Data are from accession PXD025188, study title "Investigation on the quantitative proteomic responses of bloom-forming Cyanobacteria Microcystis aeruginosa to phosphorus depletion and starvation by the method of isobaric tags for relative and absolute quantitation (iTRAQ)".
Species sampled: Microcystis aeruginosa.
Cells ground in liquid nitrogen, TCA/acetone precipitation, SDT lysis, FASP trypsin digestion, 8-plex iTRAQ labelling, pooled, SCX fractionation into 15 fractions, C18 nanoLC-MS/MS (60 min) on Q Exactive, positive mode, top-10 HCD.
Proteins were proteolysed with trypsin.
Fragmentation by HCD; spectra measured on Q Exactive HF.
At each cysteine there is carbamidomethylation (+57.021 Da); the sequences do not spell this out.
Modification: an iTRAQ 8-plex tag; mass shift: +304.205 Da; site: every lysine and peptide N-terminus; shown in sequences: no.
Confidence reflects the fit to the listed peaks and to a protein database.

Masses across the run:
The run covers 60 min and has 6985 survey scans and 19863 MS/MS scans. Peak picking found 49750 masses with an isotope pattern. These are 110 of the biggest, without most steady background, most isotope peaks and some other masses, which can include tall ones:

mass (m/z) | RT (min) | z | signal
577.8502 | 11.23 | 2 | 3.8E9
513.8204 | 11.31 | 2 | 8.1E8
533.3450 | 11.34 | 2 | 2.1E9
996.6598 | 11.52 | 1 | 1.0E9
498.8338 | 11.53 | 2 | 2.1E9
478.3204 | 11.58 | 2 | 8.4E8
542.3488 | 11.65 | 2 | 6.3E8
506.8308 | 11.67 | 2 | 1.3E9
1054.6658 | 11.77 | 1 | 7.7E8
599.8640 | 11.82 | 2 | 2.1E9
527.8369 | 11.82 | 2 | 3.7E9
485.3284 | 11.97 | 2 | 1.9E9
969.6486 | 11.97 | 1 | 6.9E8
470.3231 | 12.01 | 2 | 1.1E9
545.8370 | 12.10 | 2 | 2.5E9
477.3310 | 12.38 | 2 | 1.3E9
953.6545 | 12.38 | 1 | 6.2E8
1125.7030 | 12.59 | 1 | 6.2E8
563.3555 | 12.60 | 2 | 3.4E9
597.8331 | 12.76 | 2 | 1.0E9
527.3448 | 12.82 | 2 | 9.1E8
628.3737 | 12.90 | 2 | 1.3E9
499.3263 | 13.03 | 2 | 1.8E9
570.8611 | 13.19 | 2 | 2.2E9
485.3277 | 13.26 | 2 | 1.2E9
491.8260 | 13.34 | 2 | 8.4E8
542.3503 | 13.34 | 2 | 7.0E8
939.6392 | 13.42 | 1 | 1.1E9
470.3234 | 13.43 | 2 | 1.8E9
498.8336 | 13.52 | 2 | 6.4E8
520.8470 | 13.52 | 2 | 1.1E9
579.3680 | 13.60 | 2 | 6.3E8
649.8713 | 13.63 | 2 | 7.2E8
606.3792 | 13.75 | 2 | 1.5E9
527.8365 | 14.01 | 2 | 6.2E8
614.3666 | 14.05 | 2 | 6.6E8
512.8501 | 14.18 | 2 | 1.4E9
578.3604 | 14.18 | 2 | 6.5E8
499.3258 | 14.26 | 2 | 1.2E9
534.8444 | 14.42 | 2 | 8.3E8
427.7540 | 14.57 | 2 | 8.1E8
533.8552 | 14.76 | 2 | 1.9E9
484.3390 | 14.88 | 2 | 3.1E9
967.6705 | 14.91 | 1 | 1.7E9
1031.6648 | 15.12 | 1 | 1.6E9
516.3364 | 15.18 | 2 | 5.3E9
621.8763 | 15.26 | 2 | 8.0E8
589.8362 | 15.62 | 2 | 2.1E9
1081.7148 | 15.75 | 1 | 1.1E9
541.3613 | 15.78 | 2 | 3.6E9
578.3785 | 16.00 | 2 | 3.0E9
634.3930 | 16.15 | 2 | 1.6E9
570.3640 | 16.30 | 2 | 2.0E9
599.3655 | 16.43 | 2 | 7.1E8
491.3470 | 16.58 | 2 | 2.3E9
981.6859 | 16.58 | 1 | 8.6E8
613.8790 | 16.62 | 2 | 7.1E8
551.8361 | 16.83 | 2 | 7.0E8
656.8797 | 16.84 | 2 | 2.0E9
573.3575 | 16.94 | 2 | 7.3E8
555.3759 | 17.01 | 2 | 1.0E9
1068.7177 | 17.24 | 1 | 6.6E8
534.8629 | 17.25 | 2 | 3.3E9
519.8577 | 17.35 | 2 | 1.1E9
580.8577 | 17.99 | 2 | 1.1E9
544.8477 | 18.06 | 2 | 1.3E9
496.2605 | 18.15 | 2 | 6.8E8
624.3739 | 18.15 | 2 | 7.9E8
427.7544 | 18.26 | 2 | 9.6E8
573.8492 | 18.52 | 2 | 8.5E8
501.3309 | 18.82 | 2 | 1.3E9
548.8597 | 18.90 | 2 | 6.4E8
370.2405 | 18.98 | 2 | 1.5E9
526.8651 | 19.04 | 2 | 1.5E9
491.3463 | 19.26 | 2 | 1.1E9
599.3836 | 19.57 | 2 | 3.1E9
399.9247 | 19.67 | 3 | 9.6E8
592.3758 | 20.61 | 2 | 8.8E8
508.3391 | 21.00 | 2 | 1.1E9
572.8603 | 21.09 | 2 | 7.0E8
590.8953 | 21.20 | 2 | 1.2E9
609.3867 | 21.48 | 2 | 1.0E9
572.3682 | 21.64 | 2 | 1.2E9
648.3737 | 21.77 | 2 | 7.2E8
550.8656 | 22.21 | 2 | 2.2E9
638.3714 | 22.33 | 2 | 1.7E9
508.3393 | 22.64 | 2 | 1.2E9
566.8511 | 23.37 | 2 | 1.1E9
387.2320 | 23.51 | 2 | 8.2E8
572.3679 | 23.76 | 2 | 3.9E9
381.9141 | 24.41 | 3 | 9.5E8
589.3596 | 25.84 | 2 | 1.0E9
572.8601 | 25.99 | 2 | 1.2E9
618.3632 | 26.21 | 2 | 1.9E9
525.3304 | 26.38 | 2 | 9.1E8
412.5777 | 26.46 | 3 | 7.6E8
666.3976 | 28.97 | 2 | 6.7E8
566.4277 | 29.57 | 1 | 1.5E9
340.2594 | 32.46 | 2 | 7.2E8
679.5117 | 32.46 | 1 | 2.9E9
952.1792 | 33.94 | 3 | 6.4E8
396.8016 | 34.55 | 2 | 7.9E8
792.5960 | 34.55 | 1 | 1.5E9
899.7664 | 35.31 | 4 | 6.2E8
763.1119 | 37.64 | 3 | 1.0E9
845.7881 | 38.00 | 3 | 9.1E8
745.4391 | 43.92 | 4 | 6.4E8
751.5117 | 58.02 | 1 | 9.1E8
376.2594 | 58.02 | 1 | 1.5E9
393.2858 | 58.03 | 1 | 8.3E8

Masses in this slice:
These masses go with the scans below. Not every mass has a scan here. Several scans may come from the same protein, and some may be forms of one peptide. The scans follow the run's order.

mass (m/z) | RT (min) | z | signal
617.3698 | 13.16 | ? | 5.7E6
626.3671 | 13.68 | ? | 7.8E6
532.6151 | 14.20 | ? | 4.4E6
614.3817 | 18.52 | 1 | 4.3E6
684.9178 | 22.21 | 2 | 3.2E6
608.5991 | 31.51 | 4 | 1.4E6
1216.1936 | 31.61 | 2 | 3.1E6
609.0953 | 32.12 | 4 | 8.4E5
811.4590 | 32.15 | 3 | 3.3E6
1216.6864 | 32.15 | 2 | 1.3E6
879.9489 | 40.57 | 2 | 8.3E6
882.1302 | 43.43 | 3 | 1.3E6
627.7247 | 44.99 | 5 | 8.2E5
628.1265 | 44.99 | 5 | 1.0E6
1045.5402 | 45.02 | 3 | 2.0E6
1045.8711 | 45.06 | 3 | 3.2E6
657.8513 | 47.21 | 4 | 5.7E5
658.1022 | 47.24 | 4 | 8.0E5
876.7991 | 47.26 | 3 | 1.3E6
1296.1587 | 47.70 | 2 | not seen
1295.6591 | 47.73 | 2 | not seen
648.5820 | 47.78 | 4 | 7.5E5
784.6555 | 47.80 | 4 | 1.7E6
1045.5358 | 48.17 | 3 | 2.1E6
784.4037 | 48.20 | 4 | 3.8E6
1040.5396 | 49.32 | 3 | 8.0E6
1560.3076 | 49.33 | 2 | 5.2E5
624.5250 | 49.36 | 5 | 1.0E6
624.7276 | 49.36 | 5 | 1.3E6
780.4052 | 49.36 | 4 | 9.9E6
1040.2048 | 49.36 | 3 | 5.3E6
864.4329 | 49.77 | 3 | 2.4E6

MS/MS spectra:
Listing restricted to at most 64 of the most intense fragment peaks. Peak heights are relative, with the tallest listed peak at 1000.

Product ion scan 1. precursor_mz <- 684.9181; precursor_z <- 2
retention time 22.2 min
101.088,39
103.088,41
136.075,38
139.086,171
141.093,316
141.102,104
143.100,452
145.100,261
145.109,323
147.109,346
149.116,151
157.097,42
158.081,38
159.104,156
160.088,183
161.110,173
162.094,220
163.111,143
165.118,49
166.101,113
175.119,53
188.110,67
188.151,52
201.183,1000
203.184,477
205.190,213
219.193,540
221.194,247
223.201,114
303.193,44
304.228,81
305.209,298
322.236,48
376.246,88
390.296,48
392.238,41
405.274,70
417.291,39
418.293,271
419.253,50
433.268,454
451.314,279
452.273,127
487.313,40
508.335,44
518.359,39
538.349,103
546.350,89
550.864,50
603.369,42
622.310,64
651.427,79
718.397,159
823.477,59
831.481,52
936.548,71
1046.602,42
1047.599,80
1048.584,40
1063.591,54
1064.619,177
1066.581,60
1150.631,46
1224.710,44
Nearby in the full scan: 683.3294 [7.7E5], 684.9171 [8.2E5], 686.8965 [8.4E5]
Ion assignments:
y1+ +K	451.314
y2+ +S	538.349
y3+ +L	651.427
y5+ +GN[+0.9840]	823.477
b1+ +Q	433.268
b2+ +L	546.350
b3+ +G	603.369
b4+ +N[+0.9840]	718.397
b5+ +L	831.481
a1+	405.274
a2+	518.359
whole tag	305.209
Plausible peptides: {"QLGN[+0.9840]LSK": "99%"}
Source protein: Transcriptional regulator (abrB, B0JMQ0)

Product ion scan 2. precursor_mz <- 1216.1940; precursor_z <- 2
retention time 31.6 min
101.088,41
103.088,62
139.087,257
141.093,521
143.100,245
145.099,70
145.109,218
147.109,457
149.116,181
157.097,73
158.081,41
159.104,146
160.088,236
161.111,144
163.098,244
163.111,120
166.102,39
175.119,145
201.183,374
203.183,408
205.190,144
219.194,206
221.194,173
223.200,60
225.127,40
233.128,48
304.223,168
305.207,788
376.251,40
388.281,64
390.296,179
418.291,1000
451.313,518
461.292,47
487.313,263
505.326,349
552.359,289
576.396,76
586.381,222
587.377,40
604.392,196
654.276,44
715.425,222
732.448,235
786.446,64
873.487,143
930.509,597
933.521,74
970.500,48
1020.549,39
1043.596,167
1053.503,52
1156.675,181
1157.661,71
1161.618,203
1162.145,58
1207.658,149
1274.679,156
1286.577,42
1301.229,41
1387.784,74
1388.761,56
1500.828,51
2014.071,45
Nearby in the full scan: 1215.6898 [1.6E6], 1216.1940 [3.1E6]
Ion assignments:
y1+ +K	451.313
y2+ +T	552.359
y3+ +Y	715.425
y5+ +SA	873.487
y6+ +G	930.509
y7+ +I	1043.596
y8+ +L	1156.675
b1+ +I	418.291
b2+ +S	505.326
b3+ +V	604.392
b4+ +Q	732.448
b6+ +SN	933.521
b8+ +NN	1161.618
b9+ +L	1274.679
b10+ +L	1387.784
b2-H2O+	487.313
b3-H2O+	586.381
a1+	390.296
a3+	576.396
whole tag	305.207
Plausible peptides: {"ISVQSNNNLLIGSAYTK via the M+1 peak": "99%"}
Source protein: Transcriptional regulator (abrB, B0JMQ0)

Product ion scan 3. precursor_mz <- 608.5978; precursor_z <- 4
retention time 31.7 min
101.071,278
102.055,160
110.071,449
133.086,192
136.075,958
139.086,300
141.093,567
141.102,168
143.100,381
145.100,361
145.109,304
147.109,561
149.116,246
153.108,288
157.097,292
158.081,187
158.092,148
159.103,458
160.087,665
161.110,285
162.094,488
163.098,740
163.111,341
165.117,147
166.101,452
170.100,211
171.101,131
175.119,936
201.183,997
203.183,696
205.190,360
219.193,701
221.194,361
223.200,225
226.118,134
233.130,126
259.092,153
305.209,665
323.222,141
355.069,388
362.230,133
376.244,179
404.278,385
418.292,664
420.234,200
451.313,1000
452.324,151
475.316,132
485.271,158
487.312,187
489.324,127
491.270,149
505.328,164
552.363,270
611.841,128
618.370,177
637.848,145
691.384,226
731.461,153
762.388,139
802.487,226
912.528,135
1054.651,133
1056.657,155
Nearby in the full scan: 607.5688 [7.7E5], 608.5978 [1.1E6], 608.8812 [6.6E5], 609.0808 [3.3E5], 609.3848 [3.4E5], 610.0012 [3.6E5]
Ion assignments: none
Plausible peptides: unassigned

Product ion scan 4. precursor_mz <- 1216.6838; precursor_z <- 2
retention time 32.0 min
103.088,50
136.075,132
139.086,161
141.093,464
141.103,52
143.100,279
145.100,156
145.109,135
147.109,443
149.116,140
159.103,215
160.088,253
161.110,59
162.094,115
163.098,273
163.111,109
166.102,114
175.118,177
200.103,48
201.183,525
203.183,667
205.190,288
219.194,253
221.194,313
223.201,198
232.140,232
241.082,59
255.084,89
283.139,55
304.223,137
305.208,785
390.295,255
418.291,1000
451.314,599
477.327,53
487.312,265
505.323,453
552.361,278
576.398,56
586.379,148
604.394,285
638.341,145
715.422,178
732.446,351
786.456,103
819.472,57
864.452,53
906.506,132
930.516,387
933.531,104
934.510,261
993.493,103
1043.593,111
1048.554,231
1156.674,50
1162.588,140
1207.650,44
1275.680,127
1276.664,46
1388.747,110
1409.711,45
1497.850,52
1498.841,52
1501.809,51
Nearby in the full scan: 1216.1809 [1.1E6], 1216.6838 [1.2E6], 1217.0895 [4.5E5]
Ion assignments:
y1+ +K	451.314
y2+ +T	552.361
y3+ +Y	715.422
y4+ +A	786.456
y6+ +GS	930.516
y7+ +I	1043.593
y8+ +L	1156.674
y11+ +NNL	1497.850
b1+ +I	418.291
b2+ +S	505.323
b3+ +V	604.394
b4+ +Q	732.446
b5+ +S	819.472
b6+ +N[+0.9840]	934.510
b7+ +N	1048.554
b8+ +N	1162.588
b9+ +L	1275.680
b10+ +L	1388.747
b2-H2O+	487.312
b3-H2O+	586.379
a1+	390.295
a2+	477.327
a3+	576.398
a6+	906.506
p-NH3++	1207.650
immonium Y	136.075
whole tag	305.208
y11+ M+1	1498.841
Plausible peptides: {"ISVQSN[+0.9840]NNLLIGSAYTK via the M+1 peak": "90%"}
Source protein: Transcriptional regulator (abrB, B0JMQ0)

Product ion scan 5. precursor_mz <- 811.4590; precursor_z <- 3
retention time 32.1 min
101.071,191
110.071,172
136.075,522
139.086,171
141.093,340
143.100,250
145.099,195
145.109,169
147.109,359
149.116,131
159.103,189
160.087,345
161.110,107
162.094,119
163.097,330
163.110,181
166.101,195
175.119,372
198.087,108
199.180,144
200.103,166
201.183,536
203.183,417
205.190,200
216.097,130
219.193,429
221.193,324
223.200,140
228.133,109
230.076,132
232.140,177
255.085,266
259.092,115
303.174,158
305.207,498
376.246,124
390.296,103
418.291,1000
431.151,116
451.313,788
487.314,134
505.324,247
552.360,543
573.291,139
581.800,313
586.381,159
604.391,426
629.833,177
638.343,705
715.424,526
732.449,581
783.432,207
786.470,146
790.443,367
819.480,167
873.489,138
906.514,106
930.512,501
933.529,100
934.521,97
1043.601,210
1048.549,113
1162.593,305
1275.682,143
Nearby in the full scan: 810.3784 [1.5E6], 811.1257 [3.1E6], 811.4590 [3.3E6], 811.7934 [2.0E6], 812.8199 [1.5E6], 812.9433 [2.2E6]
Ion assignments:
y1+ +K	451.313
y2+ +T	552.360
y3+ +Y	715.424
y4+ +A	786.470
y5+ +S	873.489
y6+ +G	930.512
y7+ +I	1043.601
b1+ +I	418.291
b2+ +S	505.324
b3+ +V	604.391
b4+ +Q	732.449
b5+ +S	819.480
b6+ +N	933.529
b7+ +N[+0.9840]	1048.549
b8+ +N	1162.593
b9+ +L	1275.682
b2-H2O+	487.314
b3-H2O+	586.381
a1+	390.296
int. QS-H2O	198.087
int. QS	216.097
int. VQ	228.133
int. NN[+0.9840]	230.076
int. SNN[+0.9840]N	431.151
immonium Q	101.071
immonium Y	136.075
whole tag	305.207
Plausible peptides: {"ISVQSNN[+0.9840]NLLIGSAYTK via the M+1 peak": "60%", "ISVQSN[+0.9840]NNLLIGSAYTK via the M+1 peak": "25%"}
Source protein: Transcriptional regulator (abrB, B0JMQ0)

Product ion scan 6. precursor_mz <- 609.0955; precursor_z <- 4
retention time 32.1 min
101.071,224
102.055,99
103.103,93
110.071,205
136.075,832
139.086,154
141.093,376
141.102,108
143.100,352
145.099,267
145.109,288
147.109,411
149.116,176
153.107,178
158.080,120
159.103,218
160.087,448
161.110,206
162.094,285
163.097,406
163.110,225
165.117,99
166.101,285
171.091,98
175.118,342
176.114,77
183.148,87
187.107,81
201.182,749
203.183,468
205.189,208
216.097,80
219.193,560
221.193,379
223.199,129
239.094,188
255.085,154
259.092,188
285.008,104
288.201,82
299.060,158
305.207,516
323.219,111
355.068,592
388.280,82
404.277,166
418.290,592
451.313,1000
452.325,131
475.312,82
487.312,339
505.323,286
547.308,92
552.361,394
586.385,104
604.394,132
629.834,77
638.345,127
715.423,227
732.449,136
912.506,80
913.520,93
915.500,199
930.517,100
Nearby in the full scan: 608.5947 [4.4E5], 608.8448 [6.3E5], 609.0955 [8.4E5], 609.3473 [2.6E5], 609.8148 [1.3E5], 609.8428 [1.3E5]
Ion assignments:
y1+ +K	451.313
y2+ +T	552.361
y3+ +Y	715.423
y6+ +GSA	930.517
b1+ +I	418.290
b2+ +S	505.323
b3+ +V	604.394
b4+ +Q	732.449
y6-H2O+	912.506
b2-H2O+	487.312
b3-H2O+	586.385
int. GSA	216.097
immonium Q	101.071
immonium Y	136.075
whole tag	305.207
Plausible peptides: {"ISVQSNN[+0.9840]NLLIGSAYTK via the M+2 peak": "35%", "ISVQSNNN[+0.9840]LLIGSAYTK via the M+2 peak": "30%", "ISVQSN[+0.9840]NNLLIGSAYTK via the M+2 peak": "20%"}
Source protein: Transcriptional regulator (abrB, B0JMQ0)

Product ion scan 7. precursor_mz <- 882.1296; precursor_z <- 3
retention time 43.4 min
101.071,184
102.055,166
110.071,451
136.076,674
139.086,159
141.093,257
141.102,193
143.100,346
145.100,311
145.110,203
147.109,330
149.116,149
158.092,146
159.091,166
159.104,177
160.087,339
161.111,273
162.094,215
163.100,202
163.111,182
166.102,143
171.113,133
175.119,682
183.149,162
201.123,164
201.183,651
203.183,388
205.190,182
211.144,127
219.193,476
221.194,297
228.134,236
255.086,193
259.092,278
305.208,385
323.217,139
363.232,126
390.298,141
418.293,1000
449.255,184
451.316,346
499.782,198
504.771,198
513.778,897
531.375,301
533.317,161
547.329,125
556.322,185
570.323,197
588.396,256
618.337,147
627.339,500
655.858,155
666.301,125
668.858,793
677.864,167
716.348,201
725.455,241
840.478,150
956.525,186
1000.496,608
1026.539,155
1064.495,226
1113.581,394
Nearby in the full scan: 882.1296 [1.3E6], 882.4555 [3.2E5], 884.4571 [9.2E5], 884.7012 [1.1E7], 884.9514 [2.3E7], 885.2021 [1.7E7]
Ion assignments:
y1+ +R	175.119
y5+	666.301
y9+	1064.495
b1+ +L	418.293
b2+ +L	531.375
b3+ +G	588.396
b4+ +H	725.455
b4++	363.232
b5+ +N[+0.9840]	840.478
b6++ +G	449.255
b7+ +E	1026.539
b7++	513.778
b8++ +I	570.323
b9++ +N	627.339
b10++ +T	677.864
y1-NH3+	158.092
b7-H2O++	504.771
b9-H2O++	618.337
b10-H2O++	668.858
a1+	390.298
int. LG	171.113
int. IN	228.134
immonium E	102.055
immonium H	110.071
immonium W	159.091
whole tag	305.208
Plausible peptides: {"LLGHN[+0.9840]GEINTLLGNINWM[+15.9949]SAR": "95%"}
Source protein: glutamate synthase (ferredoxin) (glsF, B0JJU1)

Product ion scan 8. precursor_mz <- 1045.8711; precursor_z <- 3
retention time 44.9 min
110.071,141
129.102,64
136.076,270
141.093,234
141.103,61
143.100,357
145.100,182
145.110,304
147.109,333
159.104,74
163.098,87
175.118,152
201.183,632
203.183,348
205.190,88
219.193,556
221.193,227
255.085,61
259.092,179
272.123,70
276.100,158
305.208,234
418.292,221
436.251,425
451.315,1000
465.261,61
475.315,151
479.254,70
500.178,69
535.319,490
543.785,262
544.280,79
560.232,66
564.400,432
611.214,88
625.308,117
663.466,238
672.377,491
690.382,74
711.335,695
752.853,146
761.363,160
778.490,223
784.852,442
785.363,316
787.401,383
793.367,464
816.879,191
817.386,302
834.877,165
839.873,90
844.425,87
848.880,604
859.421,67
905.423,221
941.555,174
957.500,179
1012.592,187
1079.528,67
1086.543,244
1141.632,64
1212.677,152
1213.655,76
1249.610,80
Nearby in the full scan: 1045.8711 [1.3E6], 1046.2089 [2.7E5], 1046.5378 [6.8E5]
Ion assignments:
y1+ +K	451.315
y2+ +L	564.400
y3+ +V	663.466
y4+ +D	778.490
y5+ +Y	941.555
y6+ +A	1012.592
y7+ +E	1141.632
y8+ +A	1212.677
b1+ +M	436.251
b2+ +V	535.319
b3+ +H	672.377
b4+ +N[+0.9840]	787.401
b5+ +G	844.425
b6+ +I	957.500
b6++	479.254
b7+ +E	1086.543
b8+ +Y	1249.610
b8++	625.308
b10++ +GD	711.335
b11++ +M[+15.9949]	784.852
b12++ +Q	848.880
b13++ +L	905.423
b12-H2O++	839.873
int. AEA	272.123
int. M[+15.9949]Q	276.100
immonium H	110.071
immonium Y	136.076
whole tag	305.208
Plausible peptides: {"MVHN[+0.9840]GIEYGDM[+15.9949]QLIAEAYDVLK via the M+1 peak": "90%"}
Source protein: 6-phosphogluconate dehydrogenase, decarboxylating (MAE_15220, B0JV10)

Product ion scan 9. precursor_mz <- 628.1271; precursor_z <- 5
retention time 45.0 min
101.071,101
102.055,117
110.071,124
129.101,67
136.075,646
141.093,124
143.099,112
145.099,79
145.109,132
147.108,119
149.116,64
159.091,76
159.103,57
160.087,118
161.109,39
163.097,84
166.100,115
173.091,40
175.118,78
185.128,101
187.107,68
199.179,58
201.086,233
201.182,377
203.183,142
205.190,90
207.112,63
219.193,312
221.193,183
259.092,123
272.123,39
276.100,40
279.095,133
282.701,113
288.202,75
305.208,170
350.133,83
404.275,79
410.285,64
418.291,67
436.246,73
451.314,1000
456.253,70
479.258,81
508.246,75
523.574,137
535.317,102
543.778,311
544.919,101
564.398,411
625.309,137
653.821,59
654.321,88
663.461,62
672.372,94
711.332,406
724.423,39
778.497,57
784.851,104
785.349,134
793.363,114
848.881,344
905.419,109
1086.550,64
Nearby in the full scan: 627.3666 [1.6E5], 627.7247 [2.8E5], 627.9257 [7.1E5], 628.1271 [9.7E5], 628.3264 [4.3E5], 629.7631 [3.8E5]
Ion assignments:
y1+ +K	451.314
y2+ +L	564.398
y2++	282.701
y3+ +V	663.461
y4+ +D	778.497
b1+ +M	436.246
b2+ +V	535.317
b3+ +H	672.372
b6++ +N[+0.9840]GI	479.258
b7+ +E	1086.550
b7++	543.778
b8++ +Y	625.309
b9++ +G	653.821
b10++ +D	711.332
b11++ +M[+15.9949]	784.851
b12++ +Q	848.881
b13++ +L	905.419
int. AE-CO	173.091
int. IA	185.128
int. AE	201.086
int. AEA	272.123
int. M[+15.9949]Q	276.100
int. YD	279.095
int. EYG	350.133
immonium Q	101.071
immonium E	102.055
immonium H	110.071
immonium Y	136.075
whole tag	305.208
b9++ M+1	654.321
b11++ M+1	785.349
Plausible peptides: {"MVHN[+0.9840]GIEYGDM[+15.9949]QLIAEAYDVLK via the M+2 peak": "70%"}
Source protein: 6-phosphogluconate dehydrogenase, decarboxylating (MAE_15220, B0JV10), if the peptide is right

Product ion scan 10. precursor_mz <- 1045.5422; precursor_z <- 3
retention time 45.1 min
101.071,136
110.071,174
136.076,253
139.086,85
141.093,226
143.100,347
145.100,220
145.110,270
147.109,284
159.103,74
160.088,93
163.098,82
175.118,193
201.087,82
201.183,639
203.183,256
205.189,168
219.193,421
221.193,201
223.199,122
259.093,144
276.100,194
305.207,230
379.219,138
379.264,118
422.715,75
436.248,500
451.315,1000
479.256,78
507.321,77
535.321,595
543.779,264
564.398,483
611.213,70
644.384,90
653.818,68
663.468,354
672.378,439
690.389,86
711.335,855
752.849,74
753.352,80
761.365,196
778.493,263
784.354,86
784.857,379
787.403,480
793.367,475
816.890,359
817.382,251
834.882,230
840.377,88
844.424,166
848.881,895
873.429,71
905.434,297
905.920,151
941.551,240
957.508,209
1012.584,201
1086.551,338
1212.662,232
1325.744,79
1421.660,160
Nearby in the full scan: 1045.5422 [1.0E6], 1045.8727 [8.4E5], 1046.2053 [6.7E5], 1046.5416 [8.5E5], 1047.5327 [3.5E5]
Ion assignments:
y1+ +K	451.315
y2+ +L	564.398
y3+ +V	663.468
y4+ +D	778.493
y5+ +Y	941.551
y6+ +A	1012.584
y8+ +AE	1212.662
y9+ +I	1325.744
b1+ +M	436.248
b2+ +V	535.321
b3+ +H	672.378
b4+ +N[+0.9840]	787.403
b5+ +G	844.424
b5++	422.715
b6+ +I	957.508
b6++	479.256
b7+ +E	1086.551
b7++	543.779
b9++ +YG	653.818
b10+ +D	1421.660
b10++	711.335
b11++ +M[+15.9949]	784.857
b12++ +Q	848.881
b12-NH3++	840.377
a2+	507.321
a3+	644.384
int. AE	201.087
int. M[+15.9949]Q	276.100
immonium Q	101.071
immonium H	110.071
immonium Y	136.076
Plausible peptides: {"MVHN[+0.9840]GIEYGDM[+15.9949]QLIAEAYDVLK": "99%"}
Source protein: 6-phosphogluconate dehydrogenase, decarboxylating (MAE_15220, B0JV10)

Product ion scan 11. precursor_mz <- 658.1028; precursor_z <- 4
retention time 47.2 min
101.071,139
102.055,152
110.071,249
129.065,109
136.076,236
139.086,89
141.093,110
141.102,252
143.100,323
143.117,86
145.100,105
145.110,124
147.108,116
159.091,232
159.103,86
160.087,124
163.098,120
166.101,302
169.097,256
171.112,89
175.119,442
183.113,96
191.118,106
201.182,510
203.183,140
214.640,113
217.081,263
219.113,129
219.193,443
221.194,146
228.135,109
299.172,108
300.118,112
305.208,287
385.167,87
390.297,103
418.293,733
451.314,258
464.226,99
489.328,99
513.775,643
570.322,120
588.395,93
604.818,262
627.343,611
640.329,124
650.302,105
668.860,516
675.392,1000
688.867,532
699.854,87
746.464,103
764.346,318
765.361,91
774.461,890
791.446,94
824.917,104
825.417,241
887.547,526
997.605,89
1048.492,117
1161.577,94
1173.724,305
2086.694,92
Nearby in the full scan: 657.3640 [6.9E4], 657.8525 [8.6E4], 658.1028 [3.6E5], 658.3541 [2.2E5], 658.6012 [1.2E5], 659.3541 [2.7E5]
Ion assignments:
y1+ +R	175.119
y4+ +MSA	464.226
y5+ +W	650.302
y6+ +N	764.346
y9+ +GNI	1048.492
y10+ +L	1161.577
b1+ +L	418.293
b3+ +LG	588.395
b7++	513.775
b8++ +I	570.322
b9++ +N	627.343
b10-H2O++	668.860
a1+	390.297
immonium E	102.055
immonium H	110.071
immonium W	159.091
Plausible peptides: {"LLGHN[+0.9840]GEINTLLGNINWMSAR via the M+1 peak": "90%"}
Source protein: glutamate synthase (ferredoxin) (glsF, B0JJU1)

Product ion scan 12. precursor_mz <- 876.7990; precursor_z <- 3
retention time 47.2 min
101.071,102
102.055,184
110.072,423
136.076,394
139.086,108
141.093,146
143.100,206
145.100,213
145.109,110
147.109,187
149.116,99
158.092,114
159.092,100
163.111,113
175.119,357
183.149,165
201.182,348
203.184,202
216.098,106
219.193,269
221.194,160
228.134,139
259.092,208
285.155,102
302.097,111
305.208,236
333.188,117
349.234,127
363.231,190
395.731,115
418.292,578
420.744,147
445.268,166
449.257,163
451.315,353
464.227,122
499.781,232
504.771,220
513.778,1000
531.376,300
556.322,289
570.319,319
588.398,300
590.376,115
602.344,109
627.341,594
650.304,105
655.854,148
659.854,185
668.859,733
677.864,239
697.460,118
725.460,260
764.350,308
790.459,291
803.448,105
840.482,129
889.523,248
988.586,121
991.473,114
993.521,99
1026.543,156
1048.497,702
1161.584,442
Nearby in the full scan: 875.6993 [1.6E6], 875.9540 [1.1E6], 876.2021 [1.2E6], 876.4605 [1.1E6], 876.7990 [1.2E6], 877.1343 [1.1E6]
Compared with scan 7, the neutral mass is about 15.99 Da lighter. Shared peaks include scan 7's b5+, b6++, b7+, b7++, b8++, b9++, b10++ and y1+. Shifted by that mass: that scan's y5+ to 650.304, y9+ to 1048.497.
Ion assignments:
y1+ +R	175.119
y3+ +SA	333.188
y4+ +M	464.227
y5+ +W	650.304
y6+ +N	764.350
y8+ +NI	991.473
y9+ +G	1048.497
y10+ +L	1161.584
b1+ +L	418.292
b2+ +L	531.376
b3+ +G	588.398
b4+ +H	725.460
b4++	363.231
b5+ +N[+0.9840]	840.482
b5++	420.744
b6++ +G	449.257
b7+ +E	1026.543
b7++	513.778
b8++ +I	570.319
b9++ +N	627.341
b10++ +T	677.864
y1-NH3+	158.092
b7-H2O++	504.771
b10-H2O++	668.859
a4+	697.460
int. NT	216.098
int. IN	228.134
int. LGN	285.155
int. N[+0.9840]GE	302.097
immonium E	102.055
immonium H	110.072
immonium W	159.092
Plausible peptides: {"LLGHN[+0.9840]GEINTLLGNINWMSAR": "99%"}
Source protein: glutamate synthase (ferredoxin) (glsF, B0JJU1)

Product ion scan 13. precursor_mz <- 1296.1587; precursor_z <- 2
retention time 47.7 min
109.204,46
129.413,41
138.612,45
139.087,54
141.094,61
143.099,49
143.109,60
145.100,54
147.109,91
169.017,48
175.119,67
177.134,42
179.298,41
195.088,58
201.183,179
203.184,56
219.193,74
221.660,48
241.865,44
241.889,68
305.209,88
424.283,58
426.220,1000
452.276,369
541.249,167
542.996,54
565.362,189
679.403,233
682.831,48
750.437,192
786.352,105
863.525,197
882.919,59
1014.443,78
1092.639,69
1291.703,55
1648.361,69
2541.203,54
Ion assignments:
y1+ +R	175.119
y4+ +GHG	426.220
y5+ +N[+0.9840]	541.249
y8+ +SSA	786.352
y10+ +LD	1014.443
b1+ +F	452.276
b2+ +L	565.362
b3+ +N	679.403
b4+ +A	750.437
b5+ +L	863.525
b9+	1291.703
a1+	424.283
int. GH	195.088
whole tag	305.209
Plausible peptides: {"FLNALIDAEGIDLDSSAN[+0.9840]GHGR via the M+1 peak": "90%"}
Source protein: Transcriptional regulator (abrB, B0JMQ0)

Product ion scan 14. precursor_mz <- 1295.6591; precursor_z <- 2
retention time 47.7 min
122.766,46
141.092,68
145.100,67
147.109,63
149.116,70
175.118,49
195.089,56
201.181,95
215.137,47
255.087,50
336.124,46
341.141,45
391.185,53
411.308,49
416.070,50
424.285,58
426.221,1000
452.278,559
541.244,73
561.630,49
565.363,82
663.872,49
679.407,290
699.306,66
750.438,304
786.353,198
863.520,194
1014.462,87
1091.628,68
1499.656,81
Ion assignments:
y1+ +R	175.118
y4+ +GHG	426.221
y5+ +N[+0.9840]	541.244
y7+ +SA	699.306
y8+ +S	786.353
y10+ +LD	1014.462
y15+	1499.656
b1+ +F	452.278
b2+ +L	565.363
b3+ +N	679.407
b4+ +A	750.438
b5+ +L	863.520
b7+ +ID	1091.628
a1+	424.285
Plausible peptides: {"FLNALIDAEGIDLDSSAN[+0.9840]GHGR": "98%"}
Source protein: Transcriptional regulator (abrB, B0JMQ0)

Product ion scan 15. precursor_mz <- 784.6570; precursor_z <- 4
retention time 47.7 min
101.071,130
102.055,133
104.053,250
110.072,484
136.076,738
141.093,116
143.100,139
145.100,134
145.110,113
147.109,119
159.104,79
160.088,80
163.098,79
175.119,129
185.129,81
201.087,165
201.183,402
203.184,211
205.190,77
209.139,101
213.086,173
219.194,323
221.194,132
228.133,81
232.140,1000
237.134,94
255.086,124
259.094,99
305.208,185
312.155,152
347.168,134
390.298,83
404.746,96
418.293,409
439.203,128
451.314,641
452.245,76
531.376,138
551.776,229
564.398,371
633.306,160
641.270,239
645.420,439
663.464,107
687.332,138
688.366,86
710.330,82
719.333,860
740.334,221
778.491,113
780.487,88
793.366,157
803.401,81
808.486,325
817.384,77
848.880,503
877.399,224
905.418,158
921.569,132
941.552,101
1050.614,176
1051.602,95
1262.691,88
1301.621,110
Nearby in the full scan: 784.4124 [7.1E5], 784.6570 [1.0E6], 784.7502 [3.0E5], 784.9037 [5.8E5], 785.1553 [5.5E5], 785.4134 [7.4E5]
Ion assignments:
y1+ +K	451.314
y2+ +L	564.398
y3+ +V	663.464
y4+ +D	778.491
y5+ +Y	941.552
b1+ +M[+15.9949]	452.245
b3+ +VH	688.366
b4+ +N[+0.9840]	803.401
b7++ +GIE	551.776
b8++ +Y	633.306
b10++ +GD	719.333
b12++ +MQ	848.880
b13++ +L	905.418
b10-H2O++	710.330
immonium Q	101.071
immonium E	102.055
immonium M	104.053
immonium H	110.072
immonium Y	136.076
whole tag	305.208
Plausible peptides: {"M[+15.9949]VHN[+0.9840]GIEYGDMQLIAEAYDVLK via the M+1 peak": "90%"}
Source protein: 6-phosphogluconate dehydrogenase, decarboxylating (MAE_15220, B0JV10)

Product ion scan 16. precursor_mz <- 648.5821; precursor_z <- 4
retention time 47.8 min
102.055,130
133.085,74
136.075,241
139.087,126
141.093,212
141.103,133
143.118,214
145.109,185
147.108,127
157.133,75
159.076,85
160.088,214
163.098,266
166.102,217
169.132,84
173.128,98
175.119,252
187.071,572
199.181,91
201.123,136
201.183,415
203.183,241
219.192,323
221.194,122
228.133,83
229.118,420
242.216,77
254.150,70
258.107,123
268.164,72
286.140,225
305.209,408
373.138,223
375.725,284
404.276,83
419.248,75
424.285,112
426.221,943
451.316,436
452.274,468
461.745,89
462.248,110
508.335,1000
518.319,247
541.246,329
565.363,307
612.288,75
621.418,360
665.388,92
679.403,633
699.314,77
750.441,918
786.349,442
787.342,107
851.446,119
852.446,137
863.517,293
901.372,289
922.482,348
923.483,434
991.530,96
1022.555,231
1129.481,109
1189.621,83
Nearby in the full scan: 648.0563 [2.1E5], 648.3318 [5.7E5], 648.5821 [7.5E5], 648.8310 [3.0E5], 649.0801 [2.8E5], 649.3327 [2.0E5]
Ion assignments:
y1+ +R	175.119
y4+ +GHG	426.221
y5+ +N[+0.9840]	541.246
y6+ +A	612.288
y7+ +S	699.314
y8+ +S	786.349
y9+ +D	901.372
y11+ +DL	1129.481
b1+ +F	452.274
b2+ +L	565.363
b3+ +N	679.403
b4+ +A	750.441
b5+ +L	863.517
a1+	424.285
int. AEG	258.107
int. GID	286.140
immonium E	102.055
whole tag	305.209
Plausible peptides: {"FLNALIDAEGIDLDSSAN[+0.9840]GHGR via the M+1 peak": "75%"}
Source protein: Transcriptional regulator (abrB, B0JMQ0), if the peptide is right

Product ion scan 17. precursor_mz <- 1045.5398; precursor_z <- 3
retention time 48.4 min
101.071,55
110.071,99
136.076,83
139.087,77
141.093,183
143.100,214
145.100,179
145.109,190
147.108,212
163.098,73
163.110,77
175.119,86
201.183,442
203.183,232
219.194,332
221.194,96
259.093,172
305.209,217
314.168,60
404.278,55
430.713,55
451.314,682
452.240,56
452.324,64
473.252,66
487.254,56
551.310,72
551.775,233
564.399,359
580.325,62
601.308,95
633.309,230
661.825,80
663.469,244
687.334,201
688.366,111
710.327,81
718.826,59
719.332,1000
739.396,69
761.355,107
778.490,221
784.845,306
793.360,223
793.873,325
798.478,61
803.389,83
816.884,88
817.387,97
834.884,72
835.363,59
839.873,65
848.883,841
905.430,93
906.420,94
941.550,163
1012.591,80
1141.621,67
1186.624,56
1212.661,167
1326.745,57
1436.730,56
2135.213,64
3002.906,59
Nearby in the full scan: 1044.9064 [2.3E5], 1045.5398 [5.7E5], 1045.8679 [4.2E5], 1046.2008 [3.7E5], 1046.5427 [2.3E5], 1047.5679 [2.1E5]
Same precursor as scan 10, but 3 min later. A modification may sit on another residue here, which would move the fragments between the two sites. Recurring here: scan 10's b12++, y1+, y2+, y3+, y4+, y5+, y6+ and y8+.
Ion assignments:
y1+ +K	451.314
y2+ +L	564.399
y3+ +V	663.469
y4+ +D	778.490
y5+ +Y	941.550
y6+ +A	1012.591
y7+ +E	1141.621
y8+ +A	1212.661
b1+ +M[+15.9949]	452.240
b2+ +V	551.310
b3+ +H	688.366
b4+ +N[+0.9840]	803.389
b5++ +G	430.713
b6++ +I	487.254
b7++ +E	551.775
b8++ +Y	633.309
b9++ +G	661.825
b10++ +D	719.332
b11++ +M	784.845
b12++ +Q	848.883
b13++ +L	905.430
b4-CH4SO+	739.396
b10-H2O++	710.327
b12-H2O++	839.873
int. IAE	314.168
immonium Q	101.071
immonium H	110.071
immonium Y	136.076
whole tag	305.209
Plausible peptides: {"M[+15.9949]VHN[+0.9840]GIEYGDMQLIAEAYDVLK": "99%"}
Source protein: 6-phosphogluconate dehydrogenase, decarboxylating (MAE_15220, B0JV10)

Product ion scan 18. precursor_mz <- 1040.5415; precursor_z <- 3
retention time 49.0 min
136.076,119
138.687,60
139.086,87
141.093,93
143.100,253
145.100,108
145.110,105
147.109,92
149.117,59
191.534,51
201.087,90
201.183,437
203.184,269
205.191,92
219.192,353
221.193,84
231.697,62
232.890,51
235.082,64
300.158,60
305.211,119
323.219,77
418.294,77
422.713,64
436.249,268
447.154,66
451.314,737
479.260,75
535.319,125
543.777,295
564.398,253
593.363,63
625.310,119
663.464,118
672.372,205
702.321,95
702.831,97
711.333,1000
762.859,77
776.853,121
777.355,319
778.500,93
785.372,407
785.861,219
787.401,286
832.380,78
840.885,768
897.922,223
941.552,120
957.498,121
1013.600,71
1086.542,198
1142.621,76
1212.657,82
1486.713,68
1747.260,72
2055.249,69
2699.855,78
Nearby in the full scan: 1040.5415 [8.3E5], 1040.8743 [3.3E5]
Ion assignments:
y1+ +K	451.314
y2+ +L	564.398
y3+ +V	663.464
y4+ +D	778.500
y5+ +Y	941.552
y8+ +AEA	1212.657
b1+ +M	436.249
b2+ +V	535.319
b3+ +H	672.372
b4+ +N[+0.9840]	787.401
b5++ +G	422.713
b6+ +I	957.498
b6++	479.260
b7+ +E	1086.542
b7++	543.777
b8++ +Y	625.310
b10++ +GD	711.333
b11++ +M	776.853
b12++ +Q	840.885
b10-H2O++	702.321
b10-NH3++	702.831
b12-NH3++	832.380
int. AE	201.087
immonium Y	136.076
whole tag	305.211
b11++ M+1	777.355
Plausible peptides: {"MVHN[+0.9840]GIEYGDMQLIAEAYDVLK via the M+1 peak": "90%"}
Source protein: 6-phosphogluconate dehydrogenase, decarboxylating (MAE_15220, B0JV10)

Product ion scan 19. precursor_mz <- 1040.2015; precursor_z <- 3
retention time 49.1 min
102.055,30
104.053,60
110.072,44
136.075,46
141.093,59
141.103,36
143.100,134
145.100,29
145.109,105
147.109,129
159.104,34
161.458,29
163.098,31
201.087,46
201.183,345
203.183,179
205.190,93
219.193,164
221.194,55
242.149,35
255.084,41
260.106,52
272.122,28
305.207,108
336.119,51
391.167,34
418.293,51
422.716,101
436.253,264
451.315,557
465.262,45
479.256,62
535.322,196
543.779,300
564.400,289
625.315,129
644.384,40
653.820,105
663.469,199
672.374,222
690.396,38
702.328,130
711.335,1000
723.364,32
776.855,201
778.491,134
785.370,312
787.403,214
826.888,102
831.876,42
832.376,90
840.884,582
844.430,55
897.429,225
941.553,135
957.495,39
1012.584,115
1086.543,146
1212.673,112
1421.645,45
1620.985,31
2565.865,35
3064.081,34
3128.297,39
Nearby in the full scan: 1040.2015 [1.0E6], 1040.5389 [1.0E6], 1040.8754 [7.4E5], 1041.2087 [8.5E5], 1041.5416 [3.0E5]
Compared with scan 17, the neutral mass is about 16.01 Da lighter. Recurring here: scan 17's y1+, y2+, y3+, y4+, y5+, y6+ and y8+. Shifted by that mass, divided by the ion's charge: scan 17's b5++ to 422.716, b6++ to 479.256, b7++ to 543.779, b8++ to 625.315, b9++ to 653.820.
Ion assignments:
y1+ +K	451.315
y2+ +L	564.400
y3+ +V	663.469
y4+ +D	778.491
y5+ +Y	941.553
y6+ +A	1012.584
y8+ +AE	1212.673
b1+ +M	436.253
b2+ +V	535.322
b3+ +H	672.374
b4+ +N[+0.9840]	787.403
b5+ +G	844.430
b5++	422.716
b6+ +I	957.495
b6++	479.256
b7+ +E	1086.543
b7++	543.779
b8++ +Y	625.315
b9++ +G	653.820
b10+ +D	1421.645
b10++	711.335
b11++ +M	776.855
b12++ +Q	840.884
b13++ +L	897.429
b10-H2O++	702.328
b12-H2O++	831.876
b12-NH3++	832.376
a3+	644.384
int. AE	201.087
int. QL	242.149
int. MQ	260.106
int. AEA	272.122
int. YGD	336.119
immonium E	102.055
immonium M	104.053
immonium H	110.072
immonium Y	136.075
Plausible peptides: {"MVHN[+0.9840]GIEYGDMQLIAEAYDVLK": "99%"}
Source protein: 6-phosphogluconate dehydrogenase, decarboxylating (MAE_15220, B0JV10)

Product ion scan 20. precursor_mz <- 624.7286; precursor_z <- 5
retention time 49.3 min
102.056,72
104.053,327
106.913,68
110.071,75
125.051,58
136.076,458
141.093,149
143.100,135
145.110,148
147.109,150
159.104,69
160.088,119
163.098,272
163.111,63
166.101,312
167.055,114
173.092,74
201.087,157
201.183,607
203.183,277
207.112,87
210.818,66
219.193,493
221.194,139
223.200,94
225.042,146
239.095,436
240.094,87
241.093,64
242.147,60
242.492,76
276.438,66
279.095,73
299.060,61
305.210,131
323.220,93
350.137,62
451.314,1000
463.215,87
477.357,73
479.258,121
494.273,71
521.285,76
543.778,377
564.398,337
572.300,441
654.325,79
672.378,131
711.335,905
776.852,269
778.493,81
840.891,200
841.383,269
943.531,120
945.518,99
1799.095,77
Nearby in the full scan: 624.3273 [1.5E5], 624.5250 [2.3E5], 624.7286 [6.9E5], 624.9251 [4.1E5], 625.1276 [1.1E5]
Ion assignments:
y1+ +K	451.314
y2+ +L	564.398
y4+ +DV	778.493
b3+ +MVH	672.378
b6++ +N[+0.9840]GI	479.258
b7++ +E	543.778
b10++ +YGD	711.335
b11++ +M	776.852
int. GIEY	463.215
immonium E	102.056
immonium M	104.053
immonium H	110.071
immonium Y	136.076
whole tag	305.210
Plausible peptides: {"MVHN[+0.9840]GIEYGDMQLIAEAYDVLK via the M+1 peak": "90%"}
Source protein: 6-phosphogluconate dehydrogenase, decarboxylating (MAE_15220, B0JV10)

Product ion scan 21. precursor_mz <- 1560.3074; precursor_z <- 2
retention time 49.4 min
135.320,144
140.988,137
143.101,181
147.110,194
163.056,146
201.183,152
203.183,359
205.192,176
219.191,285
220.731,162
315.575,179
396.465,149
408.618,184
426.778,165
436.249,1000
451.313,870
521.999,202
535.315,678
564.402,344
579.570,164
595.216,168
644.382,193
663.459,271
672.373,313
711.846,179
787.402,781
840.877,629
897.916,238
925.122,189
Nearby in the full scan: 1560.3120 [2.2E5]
Ion assignments:
y1+ +K	451.313
y3+ +VL	663.459
b1+ +M	436.249
b2+ +V	535.315
b3+ +H	672.373
b4+ +N[+0.9840]	787.402
b12++	840.877
a3+	644.382
Plausible peptides: {"MVHN[+0.9840]GIEYGDMQLIAEAYDVLK via the M+1 peak": "85%"}
Source protein: 6-phosphogluconate dehydrogenase, decarboxylating (MAE_15220, B0JV10)

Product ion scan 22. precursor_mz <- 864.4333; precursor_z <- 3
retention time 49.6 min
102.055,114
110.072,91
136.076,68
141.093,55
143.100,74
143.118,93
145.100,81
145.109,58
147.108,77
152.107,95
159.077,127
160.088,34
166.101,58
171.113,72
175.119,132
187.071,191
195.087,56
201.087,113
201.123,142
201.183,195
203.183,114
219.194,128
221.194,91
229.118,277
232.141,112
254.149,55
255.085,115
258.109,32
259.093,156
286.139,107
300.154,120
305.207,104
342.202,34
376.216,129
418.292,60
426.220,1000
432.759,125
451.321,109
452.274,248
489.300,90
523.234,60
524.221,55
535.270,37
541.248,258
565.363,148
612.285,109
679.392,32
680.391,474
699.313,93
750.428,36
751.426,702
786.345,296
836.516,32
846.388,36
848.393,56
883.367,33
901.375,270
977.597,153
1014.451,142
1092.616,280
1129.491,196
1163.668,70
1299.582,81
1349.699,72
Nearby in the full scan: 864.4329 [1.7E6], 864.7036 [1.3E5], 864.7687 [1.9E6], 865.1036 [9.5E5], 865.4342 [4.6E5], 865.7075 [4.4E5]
Against scan 14, this peptide measures about 0.97 Da heavier. The peaks in common include that scan's b1+, b2+, y1+, y4+, y5+, y7+, y8+ and y10+. Shifted by that mass: that scan's b3+ to 680.391, b4+ to 751.426, b7+ to 1092.616.
Ion assignments:
y1+ +R	175.119
y2+ +G	232.141
y4+ +GH	426.220
y5+ +N[+0.9840]	541.248
y6+ +A	612.285
y7+ +S	699.313
y8+ +S	786.345
y9+ +D	901.375
y10+ +L	1014.451
y11+ +D	1129.491
y13+ +GI	1299.582
b1+ +F	452.274
b2+ +L	565.363
b3+ +N[+0.9840]	680.391
b4+ +A	751.426
b6+ +LI	977.597
b7+ +D	1092.616
b8+ +A	1163.668
b10+ +EG	1349.699
y5-NH3+	524.221
y9-H2O+	883.367
int. GI-CO	143.118
int. SA	159.077
int. GI	171.113
int. N[+0.9840]A	187.071
int. GH	195.087
int. AE	201.087
int. LN[+0.9840]-CO	201.123
int. LN[+0.9840]	229.118
int. AEG	258.109
int. GID	286.139
int. LN[+0.9840]A	300.154
int. LID	342.202
immonium E	102.055
immonium H	110.072
Plausible peptides: {"FLN[+0.9840]ALIDAEGIDLDSSAN[+0.9840]GHGR": "99%"}
Source protein: Transcriptional regulator (abrB, B0JMQ0)

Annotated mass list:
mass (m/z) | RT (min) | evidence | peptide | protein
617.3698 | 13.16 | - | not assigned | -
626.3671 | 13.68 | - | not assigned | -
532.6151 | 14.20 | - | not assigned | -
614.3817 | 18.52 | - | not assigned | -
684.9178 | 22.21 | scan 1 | QLGN[+0.9840]LSK | abrB
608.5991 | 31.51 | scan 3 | not assigned | -
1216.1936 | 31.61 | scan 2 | ISVQSNNNLLIGSAYTK via the M+1 peak | abrB
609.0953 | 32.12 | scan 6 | ISVQSNN[+0.9840]NLLIGSAYTK via the M+2 peak (uncertain) | abrB
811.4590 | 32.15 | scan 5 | ISVQSNN[+0.9840]NLLIGSAYTK via the M+1 peak (uncertain) | abrB
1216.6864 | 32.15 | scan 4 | ISVQSN[+0.9840]NNLLIGSAYTK via the M+1 peak | abrB
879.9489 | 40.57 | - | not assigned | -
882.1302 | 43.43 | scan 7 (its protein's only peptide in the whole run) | LLGHN[+0.9840]GEINTLLGNINWM[+15.9949]SAR | glsF (rests on one peptide)
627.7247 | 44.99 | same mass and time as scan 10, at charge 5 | MVHN[+0.9840]GIEYGDM[+15.9949]QLIAEAYDVLK | 6-phosphogluconate dehydrogenase, decarboxylating (B0JV10)
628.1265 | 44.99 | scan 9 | MVHN[+0.9840]GIEYGDM[+15.9949]QLIAEAYDVLK via the M+2 peak (uncertain) | 6-phosphogluconate dehydrogenase, decarboxylating (B0JV10), if the peptide is right
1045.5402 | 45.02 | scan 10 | MVHN[+0.9840]GIEYGDM[+15.9949]QLIAEAYDVLK | 6-phosphogluconate dehydrogenase, decarboxylating (B0JV10)
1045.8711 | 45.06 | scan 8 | MVHN[+0.9840]GIEYGDM[+15.9949]QLIAEAYDVLK via the M+1 peak | 6-phosphogluconate dehydrogenase, decarboxylating (B0JV10)
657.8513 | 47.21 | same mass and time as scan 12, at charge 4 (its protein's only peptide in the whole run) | LLGHN[+0.9840]GEINTLLGNINWMSAR | glsF (rests on one peptide)
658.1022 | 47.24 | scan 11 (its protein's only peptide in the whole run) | LLGHN[+0.9840]GEINTLLGNINWMSAR via the M+1 peak | glsF (rests on one peptide)
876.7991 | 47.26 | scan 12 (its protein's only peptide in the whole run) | LLGHN[+0.9840]GEINTLLGNINWMSAR | glsF (rests on one peptide)
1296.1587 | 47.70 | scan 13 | FLNALIDAEGIDLDSSAN[+0.9840]GHGR via the M+1 peak | abrB
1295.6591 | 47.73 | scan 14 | FLNALIDAEGIDLDSSAN[+0.9840]GHGR | abrB
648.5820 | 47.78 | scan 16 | FLNALIDAEGIDLDSSAN[+0.9840]GHGR via the M+1 peak (uncertain) | abrB, if the peptide is right
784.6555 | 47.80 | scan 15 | M[+15.9949]VHN[+0.9840]GIEYGDMQLIAEAYDVLK via the M+1 peak | 6-phosphogluconate dehydrogenase, decarboxylating (B0JV10)
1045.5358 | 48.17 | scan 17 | M[+15.9949]VHN[+0.9840]GIEYGDMQLIAEAYDVLK | 6-phosphogluconate dehydrogenase, decarboxylating (B0JV10)
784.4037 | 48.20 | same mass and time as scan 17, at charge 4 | M[+15.9949]VHN[+0.9840]GIEYGDMQLIAEAYDVLK | 6-phosphogluconate dehydrogenase, decarboxylating (B0JV10)
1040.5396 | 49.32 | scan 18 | MVHN[+0.9840]GIEYGDMQLIAEAYDVLK via the M+1 peak | 6-phosphogluconate dehydrogenase, decarboxylating (B0JV10)
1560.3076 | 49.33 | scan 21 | MVHN[+0.9840]GIEYGDMQLIAEAYDVLK via the M+1 peak | 6-phosphogluconate dehydrogenase, decarboxylating (B0JV10)
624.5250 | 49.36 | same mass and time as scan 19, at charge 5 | MVHN[+0.9840]GIEYGDMQLIAEAYDVLK | 6-phosphogluconate dehydrogenase, decarboxylating (B0JV10)
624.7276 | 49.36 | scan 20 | MVHN[+0.9840]GIEYGDMQLIAEAYDVLK via the M+1 peak | 6-phosphogluconate dehydrogenase, decarboxylating (B0JV10)
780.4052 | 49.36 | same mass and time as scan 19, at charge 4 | MVHN[+0.9840]GIEYGDMQLIAEAYDVLK | 6-phosphogluconate dehydrogenase, decarboxylating (B0JV10)
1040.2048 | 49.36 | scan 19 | MVHN[+0.9840]GIEYGDMQLIAEAYDVLK | 6-phosphogluconate dehydrogenase, decarboxylating (B0JV10)
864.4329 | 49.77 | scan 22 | FLN[+0.9840]ALIDAEGIDLDSSAN[+0.9840]GHGR | abrB

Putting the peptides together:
- Scans 1, 2, 4, 5, 6, 13, 14 and 22: 3 peptides of Transcriptional regulator (abrB, B0JMQ0). These scans cover residues 21-27, 52-73 and 82-98 of its 129 residues. Scan 16 may belong here too.